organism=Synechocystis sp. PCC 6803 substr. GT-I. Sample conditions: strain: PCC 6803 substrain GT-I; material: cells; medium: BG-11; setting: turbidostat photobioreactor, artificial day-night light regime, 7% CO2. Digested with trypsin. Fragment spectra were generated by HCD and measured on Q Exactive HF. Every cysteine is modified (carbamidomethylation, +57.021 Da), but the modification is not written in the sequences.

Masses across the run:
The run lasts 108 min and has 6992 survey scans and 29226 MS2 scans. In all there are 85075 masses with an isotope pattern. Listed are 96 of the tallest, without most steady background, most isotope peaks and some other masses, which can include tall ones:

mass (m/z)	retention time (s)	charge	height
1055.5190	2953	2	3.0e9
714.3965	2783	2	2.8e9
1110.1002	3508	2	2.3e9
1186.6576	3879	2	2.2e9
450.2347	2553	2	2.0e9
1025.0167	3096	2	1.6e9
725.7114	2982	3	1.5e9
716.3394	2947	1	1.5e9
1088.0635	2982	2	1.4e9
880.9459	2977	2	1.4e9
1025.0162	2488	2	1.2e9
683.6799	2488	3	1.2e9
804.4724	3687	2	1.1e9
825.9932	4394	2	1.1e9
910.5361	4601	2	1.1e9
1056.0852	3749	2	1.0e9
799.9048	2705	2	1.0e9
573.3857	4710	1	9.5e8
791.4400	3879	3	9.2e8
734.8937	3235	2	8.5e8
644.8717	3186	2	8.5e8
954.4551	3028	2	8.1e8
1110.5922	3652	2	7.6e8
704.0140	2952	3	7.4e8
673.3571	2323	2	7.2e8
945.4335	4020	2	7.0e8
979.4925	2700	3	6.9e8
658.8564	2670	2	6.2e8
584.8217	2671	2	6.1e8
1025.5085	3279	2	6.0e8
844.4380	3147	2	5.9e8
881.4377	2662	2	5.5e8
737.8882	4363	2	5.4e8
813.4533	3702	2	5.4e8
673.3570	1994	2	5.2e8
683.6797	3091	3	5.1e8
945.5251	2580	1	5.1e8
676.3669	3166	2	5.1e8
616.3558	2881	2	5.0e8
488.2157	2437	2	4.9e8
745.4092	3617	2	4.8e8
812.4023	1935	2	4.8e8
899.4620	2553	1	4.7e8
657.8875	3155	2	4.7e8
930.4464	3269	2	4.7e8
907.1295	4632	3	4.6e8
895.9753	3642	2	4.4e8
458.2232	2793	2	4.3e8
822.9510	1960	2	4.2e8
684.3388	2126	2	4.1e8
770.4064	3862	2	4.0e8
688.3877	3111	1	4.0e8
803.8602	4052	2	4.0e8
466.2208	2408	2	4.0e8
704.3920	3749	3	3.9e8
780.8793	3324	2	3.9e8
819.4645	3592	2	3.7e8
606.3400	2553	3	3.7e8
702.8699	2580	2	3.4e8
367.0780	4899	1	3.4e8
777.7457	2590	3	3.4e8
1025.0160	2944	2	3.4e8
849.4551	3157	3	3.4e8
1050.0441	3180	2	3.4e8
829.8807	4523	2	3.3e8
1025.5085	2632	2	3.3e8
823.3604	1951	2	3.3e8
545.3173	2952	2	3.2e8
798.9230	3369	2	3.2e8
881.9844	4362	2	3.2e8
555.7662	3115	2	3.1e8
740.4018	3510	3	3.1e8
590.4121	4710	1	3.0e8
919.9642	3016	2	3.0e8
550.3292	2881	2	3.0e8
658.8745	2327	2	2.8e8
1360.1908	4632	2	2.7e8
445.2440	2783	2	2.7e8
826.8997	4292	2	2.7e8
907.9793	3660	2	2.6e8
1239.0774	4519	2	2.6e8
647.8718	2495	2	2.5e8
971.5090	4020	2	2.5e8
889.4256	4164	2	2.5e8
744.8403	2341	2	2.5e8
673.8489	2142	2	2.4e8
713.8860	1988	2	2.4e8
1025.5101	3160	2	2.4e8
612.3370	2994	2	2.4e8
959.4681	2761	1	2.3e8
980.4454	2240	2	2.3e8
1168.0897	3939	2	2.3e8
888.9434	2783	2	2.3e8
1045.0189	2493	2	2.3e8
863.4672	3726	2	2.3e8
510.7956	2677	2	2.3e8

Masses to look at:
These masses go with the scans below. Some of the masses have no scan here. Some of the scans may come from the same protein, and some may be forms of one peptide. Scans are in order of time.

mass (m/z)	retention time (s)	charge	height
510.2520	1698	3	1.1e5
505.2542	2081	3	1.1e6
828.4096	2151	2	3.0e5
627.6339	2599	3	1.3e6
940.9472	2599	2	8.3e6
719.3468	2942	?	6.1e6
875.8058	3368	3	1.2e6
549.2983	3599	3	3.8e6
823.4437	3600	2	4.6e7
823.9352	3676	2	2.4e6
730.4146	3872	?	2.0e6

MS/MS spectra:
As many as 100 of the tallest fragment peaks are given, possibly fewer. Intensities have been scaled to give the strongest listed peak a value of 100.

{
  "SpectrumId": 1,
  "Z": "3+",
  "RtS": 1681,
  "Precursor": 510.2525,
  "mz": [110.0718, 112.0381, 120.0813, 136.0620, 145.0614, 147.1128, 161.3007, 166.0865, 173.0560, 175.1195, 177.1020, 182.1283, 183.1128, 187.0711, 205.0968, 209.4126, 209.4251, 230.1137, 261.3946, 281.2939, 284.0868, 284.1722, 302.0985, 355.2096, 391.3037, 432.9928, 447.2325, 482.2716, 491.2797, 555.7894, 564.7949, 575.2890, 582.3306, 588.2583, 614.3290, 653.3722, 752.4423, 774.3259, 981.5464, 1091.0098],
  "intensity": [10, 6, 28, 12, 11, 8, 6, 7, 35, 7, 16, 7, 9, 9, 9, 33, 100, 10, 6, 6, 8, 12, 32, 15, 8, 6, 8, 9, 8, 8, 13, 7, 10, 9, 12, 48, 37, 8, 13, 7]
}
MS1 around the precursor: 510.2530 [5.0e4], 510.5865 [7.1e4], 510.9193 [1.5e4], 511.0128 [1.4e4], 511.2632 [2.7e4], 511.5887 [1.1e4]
Shortlist:
1) DGEVM(+15.99)TQVGQLAHK (prob. 0.99)
Assignments:
m/z 147.1128: y1 +K
m/z 284.1722: y2 +H
m/z 355.2096: y3 +A
m/z 653.3722: y6 +GQL
m/z 752.4423: y7 +V
m/z 981.5464: y9 +TQ
m/z 491.2797: y9(2+)
m/z 564.7949: y10(2+) +M(+15.99)
m/z 614.3290: y11(2+) +V
m/z 173.0560: b2 +DG
m/z 302.0985: b3 +E
m/z 482.2716: y9-H2O(2+)
m/z 555.7894: y10-H2O(2+)
m/z 582.3306: y11-CH4SO(2+)
m/z 284.0868: b3-H2O
m/z 145.0614: a2
m/z 187.0711: int(GE)
m/z 230.1137: int(TQ)
m/z 110.0718: imm(H)

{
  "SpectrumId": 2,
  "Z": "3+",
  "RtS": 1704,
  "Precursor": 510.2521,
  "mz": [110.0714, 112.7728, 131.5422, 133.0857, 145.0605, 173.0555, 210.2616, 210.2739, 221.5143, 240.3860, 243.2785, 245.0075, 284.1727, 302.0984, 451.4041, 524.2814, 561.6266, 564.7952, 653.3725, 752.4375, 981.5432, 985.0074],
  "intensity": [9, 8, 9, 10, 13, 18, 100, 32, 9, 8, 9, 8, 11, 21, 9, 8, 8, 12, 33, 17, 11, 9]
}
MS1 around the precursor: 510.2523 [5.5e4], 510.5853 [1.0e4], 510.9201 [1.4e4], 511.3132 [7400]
Same precursor as scan 1 and at about the same time. Shared peaks include scan 1's b2, b3, y2, y6, y7, y9 and y10(2+).
Shortlist:
1) DGEVM(+15.99)TQVGQLAHK (prob. 0.99)
Assignments:
m/z 284.1727: y2 +HK
m/z 653.3725: y6
m/z 752.4375: y7 +V
m/z 981.5432: y9 +TQ
m/z 564.7952: y10(2+) +M(+15.99)
m/z 173.0555: b2 +DG
m/z 302.0984: b3 +E
m/z 145.0605: a2
m/z 110.0714: imm(H)

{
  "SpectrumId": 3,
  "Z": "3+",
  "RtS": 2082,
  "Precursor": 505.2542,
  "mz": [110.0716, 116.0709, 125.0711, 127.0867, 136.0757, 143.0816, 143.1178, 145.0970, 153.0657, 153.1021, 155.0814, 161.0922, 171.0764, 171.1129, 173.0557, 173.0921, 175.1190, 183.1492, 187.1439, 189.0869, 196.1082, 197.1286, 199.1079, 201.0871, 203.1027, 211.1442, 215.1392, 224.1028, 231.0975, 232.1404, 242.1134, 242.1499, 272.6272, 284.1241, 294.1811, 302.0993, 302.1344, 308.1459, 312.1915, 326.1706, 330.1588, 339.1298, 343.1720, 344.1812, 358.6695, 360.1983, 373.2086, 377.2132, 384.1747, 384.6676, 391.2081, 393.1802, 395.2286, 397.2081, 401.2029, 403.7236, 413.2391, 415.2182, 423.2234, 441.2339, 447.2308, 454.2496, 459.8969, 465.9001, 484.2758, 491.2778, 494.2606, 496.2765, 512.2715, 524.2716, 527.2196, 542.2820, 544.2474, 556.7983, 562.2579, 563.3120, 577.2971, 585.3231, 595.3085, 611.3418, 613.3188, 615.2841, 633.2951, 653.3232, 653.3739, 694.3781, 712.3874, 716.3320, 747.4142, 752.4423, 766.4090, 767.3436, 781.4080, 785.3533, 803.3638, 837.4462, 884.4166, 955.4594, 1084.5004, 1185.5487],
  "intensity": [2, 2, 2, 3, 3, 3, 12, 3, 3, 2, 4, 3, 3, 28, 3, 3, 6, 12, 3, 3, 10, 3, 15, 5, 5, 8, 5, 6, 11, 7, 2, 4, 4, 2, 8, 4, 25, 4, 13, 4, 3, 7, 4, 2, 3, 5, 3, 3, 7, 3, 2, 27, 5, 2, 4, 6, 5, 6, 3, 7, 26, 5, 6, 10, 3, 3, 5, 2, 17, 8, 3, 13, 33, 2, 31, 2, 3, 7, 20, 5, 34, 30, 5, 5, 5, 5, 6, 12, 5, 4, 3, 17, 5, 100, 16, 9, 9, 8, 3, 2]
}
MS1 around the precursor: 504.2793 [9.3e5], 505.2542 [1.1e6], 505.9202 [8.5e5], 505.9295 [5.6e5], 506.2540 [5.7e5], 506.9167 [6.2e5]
Shortlist:
1) DGEVMTQVGQLAHK picked at isotope +1 (prob. 0.45)
Assignments:
m/z 653.3739: y6
m/z 752.4423: y7 +V
m/z 491.2778: y9(2+) +TQ
m/z 556.7983: y10(2+) +M
m/z 173.0557: b2 +DG
m/z 302.0993: b3 +E
m/z 110.0716: imm(H)

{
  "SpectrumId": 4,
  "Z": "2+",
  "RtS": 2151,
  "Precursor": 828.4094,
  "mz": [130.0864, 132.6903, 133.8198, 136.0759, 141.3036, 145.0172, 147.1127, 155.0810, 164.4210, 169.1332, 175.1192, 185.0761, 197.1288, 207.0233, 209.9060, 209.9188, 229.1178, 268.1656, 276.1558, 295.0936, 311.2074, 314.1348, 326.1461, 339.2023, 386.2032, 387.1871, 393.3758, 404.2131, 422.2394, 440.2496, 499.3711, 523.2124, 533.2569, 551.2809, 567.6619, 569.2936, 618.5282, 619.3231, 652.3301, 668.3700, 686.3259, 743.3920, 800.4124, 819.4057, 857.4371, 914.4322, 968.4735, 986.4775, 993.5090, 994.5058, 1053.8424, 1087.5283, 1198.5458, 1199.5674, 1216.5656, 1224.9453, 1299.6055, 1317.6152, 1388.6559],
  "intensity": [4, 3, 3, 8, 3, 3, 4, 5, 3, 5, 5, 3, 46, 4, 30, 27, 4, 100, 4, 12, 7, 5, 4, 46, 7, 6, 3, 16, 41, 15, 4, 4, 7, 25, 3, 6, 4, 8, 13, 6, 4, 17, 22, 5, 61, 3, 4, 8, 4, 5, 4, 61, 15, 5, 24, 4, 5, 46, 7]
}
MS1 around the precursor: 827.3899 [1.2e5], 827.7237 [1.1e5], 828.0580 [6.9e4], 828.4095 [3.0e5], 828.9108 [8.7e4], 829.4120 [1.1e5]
Shortlist:
1) (+26.02)-IGAATETEGGPLEQEK (prob. 0.90)
Assignments:
m/z 147.1127: y1 +K
m/z 276.1558: y2 +E
m/z 404.2131: y3 +Q
m/z 533.2569: y4 +E
m/z 743.3920: y6 +PL
m/z 800.4124: y7 +G
m/z 857.4371: y8 +G
m/z 986.4775: y9 +E
m/z 1087.5283: y10 +T
m/z 1216.5656: y11 +E
m/z 1317.6152: y12 +T
m/z 1388.6559: y13 +A
m/z 197.1288: b2 +(+26.02)-IG
m/z 268.1656: b3 +A
m/z 339.2023: b4 +A
m/z 440.2496: b5 +T
m/z 569.2936: b6 +E
m/z 130.0864: y1-NH3
m/z 386.2032: y3-H2O
m/z 387.1871: y3-NH3
m/z 968.4735: y9-H2O
m/z 1299.6055: y12-H2O
m/z 422.2394: b5-H2O
m/z 551.2809: b6-H2O
m/z 652.3301: b7-H2O
m/z 169.1332: a2
m/z 311.2074: a4
m/z 819.4057: precursor-H2O(2+)
m/z 155.0810: int(GP)

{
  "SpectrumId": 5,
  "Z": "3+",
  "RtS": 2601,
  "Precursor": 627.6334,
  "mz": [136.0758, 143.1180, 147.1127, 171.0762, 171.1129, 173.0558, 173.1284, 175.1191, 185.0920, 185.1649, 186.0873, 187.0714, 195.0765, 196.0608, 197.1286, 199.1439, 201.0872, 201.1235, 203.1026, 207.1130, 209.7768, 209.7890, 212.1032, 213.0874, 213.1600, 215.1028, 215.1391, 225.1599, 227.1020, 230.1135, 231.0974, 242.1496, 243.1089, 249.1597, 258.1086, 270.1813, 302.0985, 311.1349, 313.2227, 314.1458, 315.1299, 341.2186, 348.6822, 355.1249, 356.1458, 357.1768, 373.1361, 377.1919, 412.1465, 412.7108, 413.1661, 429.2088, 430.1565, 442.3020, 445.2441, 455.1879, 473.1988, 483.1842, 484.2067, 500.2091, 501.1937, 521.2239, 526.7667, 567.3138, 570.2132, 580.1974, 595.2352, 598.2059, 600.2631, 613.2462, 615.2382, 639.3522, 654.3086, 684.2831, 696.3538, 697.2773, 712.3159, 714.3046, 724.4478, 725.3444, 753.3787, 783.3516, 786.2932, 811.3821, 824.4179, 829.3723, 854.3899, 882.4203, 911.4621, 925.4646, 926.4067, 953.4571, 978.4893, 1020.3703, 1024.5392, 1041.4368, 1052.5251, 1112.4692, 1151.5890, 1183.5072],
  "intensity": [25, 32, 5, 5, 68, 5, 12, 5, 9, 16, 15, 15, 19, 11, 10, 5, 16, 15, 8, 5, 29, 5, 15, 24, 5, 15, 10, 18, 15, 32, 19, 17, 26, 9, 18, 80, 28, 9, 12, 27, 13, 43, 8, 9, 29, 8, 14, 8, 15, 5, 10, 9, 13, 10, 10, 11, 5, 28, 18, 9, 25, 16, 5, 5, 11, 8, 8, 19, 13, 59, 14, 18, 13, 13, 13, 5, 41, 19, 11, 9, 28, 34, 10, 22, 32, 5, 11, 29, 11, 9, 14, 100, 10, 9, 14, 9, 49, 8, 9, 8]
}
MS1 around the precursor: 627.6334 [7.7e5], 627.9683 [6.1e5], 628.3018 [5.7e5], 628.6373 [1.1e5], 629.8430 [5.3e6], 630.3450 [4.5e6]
Shortlist:
1) VAVAPEEGAEVVN(+0.98)GEAGANP (prob. 0.85)
Assignments:
m/z 230.1135: y2 +NP
m/z 429.2088: y5 +AGA
m/z 829.3723: y9
m/z 171.1129: b2 +VA
m/z 270.1813: b3 +V
m/z 341.2186: b4 +A
m/z 567.3138: b6 +PE
m/z 696.3538: b7 +E
m/z 753.3787: b8 +G
m/z 824.4179: b9 +A
m/z 953.4571: b10 +E
m/z 1052.5251: b11 +V
m/z 1151.5890: b12 +V
m/z 212.1032: y2-H2O
m/z 213.0874: y2-NH3
m/z 143.1180: a2
m/z 313.2227: a4
m/z 925.4646: a10
m/z 242.1496: int(AVA)
m/z 243.1089: int(GAN)
m/z 258.1086: int(EGA)
m/z 302.0985: int(N(+0.98)GE)
m/z 314.1458: int(AGAN)
m/z 315.1299: int(GEAG)
m/z 356.1458: int(PEE)
m/z 357.1768: int(GAEV)
m/z 373.1361: int(N(+0.98)GEA)
m/z 413.1661: int(PEEG)
m/z 484.2067: int(PEEGA)
m/z 613.2462: int(PEEGAE)

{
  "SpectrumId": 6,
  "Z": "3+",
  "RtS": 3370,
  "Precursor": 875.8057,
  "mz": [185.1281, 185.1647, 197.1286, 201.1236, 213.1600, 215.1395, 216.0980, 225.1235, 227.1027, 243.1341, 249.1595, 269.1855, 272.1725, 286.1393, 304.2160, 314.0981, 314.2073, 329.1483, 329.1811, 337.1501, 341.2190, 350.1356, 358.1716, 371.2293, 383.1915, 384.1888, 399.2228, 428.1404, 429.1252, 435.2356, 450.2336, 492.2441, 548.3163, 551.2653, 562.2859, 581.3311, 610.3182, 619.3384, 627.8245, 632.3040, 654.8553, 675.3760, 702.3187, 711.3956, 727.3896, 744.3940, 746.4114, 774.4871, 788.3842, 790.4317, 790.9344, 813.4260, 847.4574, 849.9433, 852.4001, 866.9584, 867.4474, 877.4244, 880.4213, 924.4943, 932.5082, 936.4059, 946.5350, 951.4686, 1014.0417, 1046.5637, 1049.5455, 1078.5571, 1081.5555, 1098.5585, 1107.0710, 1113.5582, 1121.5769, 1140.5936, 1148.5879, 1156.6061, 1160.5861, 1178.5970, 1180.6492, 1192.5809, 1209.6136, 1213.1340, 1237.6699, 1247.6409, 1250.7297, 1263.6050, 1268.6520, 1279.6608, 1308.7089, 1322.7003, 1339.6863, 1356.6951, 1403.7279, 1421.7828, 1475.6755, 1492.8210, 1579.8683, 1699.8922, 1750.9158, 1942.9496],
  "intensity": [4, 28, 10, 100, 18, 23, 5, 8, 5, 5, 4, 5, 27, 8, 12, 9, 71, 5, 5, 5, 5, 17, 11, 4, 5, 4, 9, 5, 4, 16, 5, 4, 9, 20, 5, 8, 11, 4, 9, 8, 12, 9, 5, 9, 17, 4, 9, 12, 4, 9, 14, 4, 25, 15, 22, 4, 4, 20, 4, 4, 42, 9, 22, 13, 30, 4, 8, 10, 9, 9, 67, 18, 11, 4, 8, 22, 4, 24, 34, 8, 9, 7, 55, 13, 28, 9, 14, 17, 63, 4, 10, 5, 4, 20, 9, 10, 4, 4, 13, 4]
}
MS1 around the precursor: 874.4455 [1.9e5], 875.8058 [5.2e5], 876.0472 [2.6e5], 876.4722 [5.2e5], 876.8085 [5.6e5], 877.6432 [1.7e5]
Shortlist:
1) TVLVGEYLGNSAIAGPHGDLLLYPR (prob. 0.99)
Assignments:
m/z 272.1725: y2 +PR
m/z 435.2356: y3 +Y
m/z 548.3163: y4 +L
m/z 774.4871: y6 +LL
m/z 946.5350: y8 +GD
m/z 1180.6492: y10 +PH
m/z 1237.6699: y11 +G
m/z 619.3384: y11(2+)
m/z 1308.7089: y12 +A
m/z 654.8553: y12(2+)
m/z 1421.7828: y13 +I
m/z 711.3956: y13(2+)
m/z 1492.8210: y14 +A
m/z 1579.8683: y15 +S
m/z 790.4317: y15(2+)
m/z 847.4574: y16(2+) +N
m/z 1750.9158: y17 +G
m/z 1014.0417: y19(2+) +YL
m/z 1078.5571: y20(2+) +E
m/z 1107.0710: y21(2+) +G
m/z 1156.6061: y22(2+) +V
m/z 1213.1340: y23(2+) +L
m/z 201.1236: b2 +TV
m/z 314.2073: b3 +L
m/z 932.5082: b9
m/z 1046.5637: b10 +N
m/z 866.9584: y17-H2O(2+)
m/z 867.4474: y17-NH3(2+)
m/z 1098.5585: y21-NH3(2+)
m/z 581.3311: b6-H2O
m/z 744.3940: b7-H2O
m/z 185.1281: int(AI)
m/z 185.1647: int(VL-CO)
m/z 213.1600: int(VL)
m/z 286.1393: int(VGE)
m/z 350.1356: int(GEY)
m/z 399.2228: int(LVGE)
m/z 790.9344: y15(2+) iso1

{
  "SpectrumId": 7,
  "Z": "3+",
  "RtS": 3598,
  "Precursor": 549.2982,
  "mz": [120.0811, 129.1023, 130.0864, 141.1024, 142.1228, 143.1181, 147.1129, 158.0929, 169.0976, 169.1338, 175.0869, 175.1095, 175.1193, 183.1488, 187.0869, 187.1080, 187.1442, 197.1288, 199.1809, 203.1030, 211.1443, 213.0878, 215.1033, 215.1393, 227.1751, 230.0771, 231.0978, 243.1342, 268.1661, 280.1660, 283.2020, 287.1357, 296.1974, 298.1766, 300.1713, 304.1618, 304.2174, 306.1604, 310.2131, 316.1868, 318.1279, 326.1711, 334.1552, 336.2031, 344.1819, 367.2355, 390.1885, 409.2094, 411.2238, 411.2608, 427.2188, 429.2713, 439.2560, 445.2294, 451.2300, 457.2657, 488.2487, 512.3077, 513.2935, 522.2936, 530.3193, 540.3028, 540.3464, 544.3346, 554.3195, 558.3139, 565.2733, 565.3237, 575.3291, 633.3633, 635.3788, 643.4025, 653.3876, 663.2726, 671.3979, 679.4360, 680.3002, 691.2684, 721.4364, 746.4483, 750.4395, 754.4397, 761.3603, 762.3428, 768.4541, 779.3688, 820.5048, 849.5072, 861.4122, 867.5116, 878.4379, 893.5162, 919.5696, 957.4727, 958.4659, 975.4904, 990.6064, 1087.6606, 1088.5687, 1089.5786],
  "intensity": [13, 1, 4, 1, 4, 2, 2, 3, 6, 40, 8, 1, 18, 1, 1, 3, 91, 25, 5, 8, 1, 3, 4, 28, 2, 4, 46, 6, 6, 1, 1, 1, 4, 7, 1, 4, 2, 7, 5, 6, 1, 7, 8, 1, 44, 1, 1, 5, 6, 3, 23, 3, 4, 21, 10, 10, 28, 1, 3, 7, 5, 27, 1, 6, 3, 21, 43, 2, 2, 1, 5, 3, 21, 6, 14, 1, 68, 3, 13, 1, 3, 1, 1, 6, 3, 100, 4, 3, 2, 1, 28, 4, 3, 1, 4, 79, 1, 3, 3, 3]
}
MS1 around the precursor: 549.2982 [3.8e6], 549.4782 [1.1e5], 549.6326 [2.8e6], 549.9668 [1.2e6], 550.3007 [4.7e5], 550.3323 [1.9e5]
Shortlist:
1) TITELLPVVDNFER (prob. 0.99)
Assignments:
m/z 175.1193: y1 +R
m/z 304.1618: y2 +E
m/z 451.2300: y3 +F
m/z 565.2733: y4 +N
m/z 680.3002: y5 +D
m/z 779.3688: y6 +V
m/z 390.1885: y6(2+)
m/z 878.4379: y7 +V
m/z 975.4904: y8 +P
m/z 488.2487: y8(2+)
m/z 1088.5687: y9 +L
m/z 215.1393: b2 +TI
m/z 316.1868: b3 +T
m/z 445.2294: b4 +E
m/z 558.3139: b5 +L
m/z 671.3979: b6 +L
m/z 768.4541: b7 +P
m/z 867.5116: b8 +V
m/z 158.0929: y1-NH3
m/z 287.1357: y2-NH3
m/z 663.2726: y5-NH3
m/z 761.3603: y6-H2O
m/z 762.3428: y6-NH3
m/z 861.4122: y7-NH3
m/z 957.4727: y8-H2O
m/z 958.4659: y8-NH3
m/z 197.1288: b2-H2O
m/z 298.1766: b3-H2O
m/z 427.2188: b4-H2O
m/z 540.3028: b5-H2O
m/z 653.3876: b6-H2O
m/z 750.4395: b7-H2O
m/z 849.5072: b8-H2O
m/z 187.1442: a2
m/z 530.3193: a5
m/z 643.4025: a6
m/z 183.1488: int(LP-CO)
m/z 187.1080: int(VD-CO)
m/z 199.1809: int(LL-CO)
m/z 203.1030: int(TE-CO)
m/z 211.1443: int(LP)
m/z 213.0878: int(TE-H2O)
m/z 215.1033: int(VD)
m/z 227.1751: int(LL)
m/z 230.0771: int(DN)
m/z 231.0978: int(TE)
m/z 243.1342: int(EL)
m/z 296.1974: int(PVV)
m/z 310.2131: int(LPV)
m/z 326.1711: int(ITE-H2O)
m/z 344.1819: int(ITE)
m/z 411.2238: int(PVVD)
m/z 457.2657: int(ITEL)
m/z 120.0811: imm(F)
m/z 1089.5786: y9 iso1

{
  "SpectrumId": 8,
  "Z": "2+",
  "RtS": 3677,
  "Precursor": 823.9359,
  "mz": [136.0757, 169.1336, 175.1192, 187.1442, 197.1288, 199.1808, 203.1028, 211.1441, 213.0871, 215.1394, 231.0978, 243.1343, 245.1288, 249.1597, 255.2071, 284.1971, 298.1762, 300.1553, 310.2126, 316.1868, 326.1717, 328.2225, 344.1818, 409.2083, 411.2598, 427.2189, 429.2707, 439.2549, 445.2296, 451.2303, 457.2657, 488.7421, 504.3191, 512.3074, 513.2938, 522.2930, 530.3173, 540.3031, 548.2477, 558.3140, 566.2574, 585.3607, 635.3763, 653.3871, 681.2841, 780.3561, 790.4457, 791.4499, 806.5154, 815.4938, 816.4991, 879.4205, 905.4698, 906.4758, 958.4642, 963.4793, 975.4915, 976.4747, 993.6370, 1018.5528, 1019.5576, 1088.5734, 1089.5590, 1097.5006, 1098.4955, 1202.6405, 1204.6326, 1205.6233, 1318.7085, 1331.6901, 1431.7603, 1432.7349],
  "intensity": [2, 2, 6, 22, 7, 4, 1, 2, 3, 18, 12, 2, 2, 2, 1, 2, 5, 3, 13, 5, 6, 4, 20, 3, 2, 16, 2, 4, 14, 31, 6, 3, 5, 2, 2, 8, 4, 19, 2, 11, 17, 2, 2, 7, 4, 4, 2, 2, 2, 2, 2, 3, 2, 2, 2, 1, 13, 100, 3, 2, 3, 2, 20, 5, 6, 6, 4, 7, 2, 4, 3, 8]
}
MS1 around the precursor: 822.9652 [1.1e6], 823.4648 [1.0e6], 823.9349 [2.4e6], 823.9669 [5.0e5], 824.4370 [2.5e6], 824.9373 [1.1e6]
Against scan 7, this peptide measures about 0.98 Da heavier. Shared peaks include that scan's b2, b3, b4, b5, y1 and y3. Shifted by that mass: that scan's y4 to 566.2574, y5 to 681.2841, y6 to 780.3561, y7 to 879.4205, y8 to 976.4747.
Shortlist:
1) TITELLPVVDN(+0.98)FER (prob. 0.99)
Assignments:
m/z 175.1192: y1 +R
m/z 451.2303: y3 +FE
m/z 566.2574: y4 +N(+0.98)
m/z 681.2841: y5 +D
m/z 780.3561: y6 +V
m/z 879.4205: y7 +V
m/z 976.4747: y8 +P
m/z 488.7421: y8(2+)
m/z 1089.5590: y9 +L
m/z 1202.6405: y10 +L
m/z 1331.6901: y11 +E
m/z 1432.7349: y12 +T
m/z 215.1394: b2 +TI
m/z 316.1868: b3 +T
m/z 445.2296: b4 +E
m/z 558.3140: b5 +L
m/z 548.2477: y4-H2O
m/z 958.4642: y8-H2O
m/z 197.1288: b2-H2O
m/z 298.1762: b3-H2O
m/z 427.2189: b4-H2O
m/z 540.3031: b5-H2O
m/z 653.3871: b6-H2O
m/z 187.1442: a2
m/z 530.3173: a5
m/z 203.1028: int(TE-CO)
m/z 211.1441: int(LP)
m/z 213.0871: int(TE-H2O)
m/z 231.0978: int(TE)
m/z 243.1343: int(EL)
m/z 310.2126: int(LPV)
m/z 326.1717: int(ITE-H2O)
m/z 344.1818: int(ITE)
m/z 457.2657: int(ITEL)

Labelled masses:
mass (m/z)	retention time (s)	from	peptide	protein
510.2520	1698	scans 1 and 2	DGEVM(+15.99)TQVGQLAHK	Sll1640 protein (P73046)
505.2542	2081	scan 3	DGEVMTQVGQLAHK picked at isotope +1 (only a guess)	Sll1640 protein (P73046), if the peptide is right
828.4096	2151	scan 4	(+26.02)-IGAATETEGGPLEQEK	grpE
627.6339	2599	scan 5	VAVAPEEGAEVVN(+0.98)GEAGANP	grpE
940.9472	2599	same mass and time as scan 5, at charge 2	VAVAPEEGAEVVN(+0.98)GEAGANP	grpE
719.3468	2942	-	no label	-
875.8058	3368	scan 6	TVLVGEYLGNSAIAGPHGDLLLYPR	Sll1640 protein (P73046)
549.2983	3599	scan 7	TITELLPVVDNFER	grpE
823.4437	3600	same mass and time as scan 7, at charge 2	TITELLPVVDNFER	grpE
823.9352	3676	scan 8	TITELLPVVDN(+0.98)FER	grpE
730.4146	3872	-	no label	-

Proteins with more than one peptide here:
- Scans 1, 2 and 6: 2 peptides of Sll1640 protein (sll1640, P73046). These scans cover residues 83-96 and 255-279 of its 321 residues. Scan 3 may belong here too.
- Scans 4, 5, 7 and 8: 3 peptides of Protein GrpE (grpE, Q59978). These scans cover residues 51-66, 129-142 and 230-249 of its 249 residues.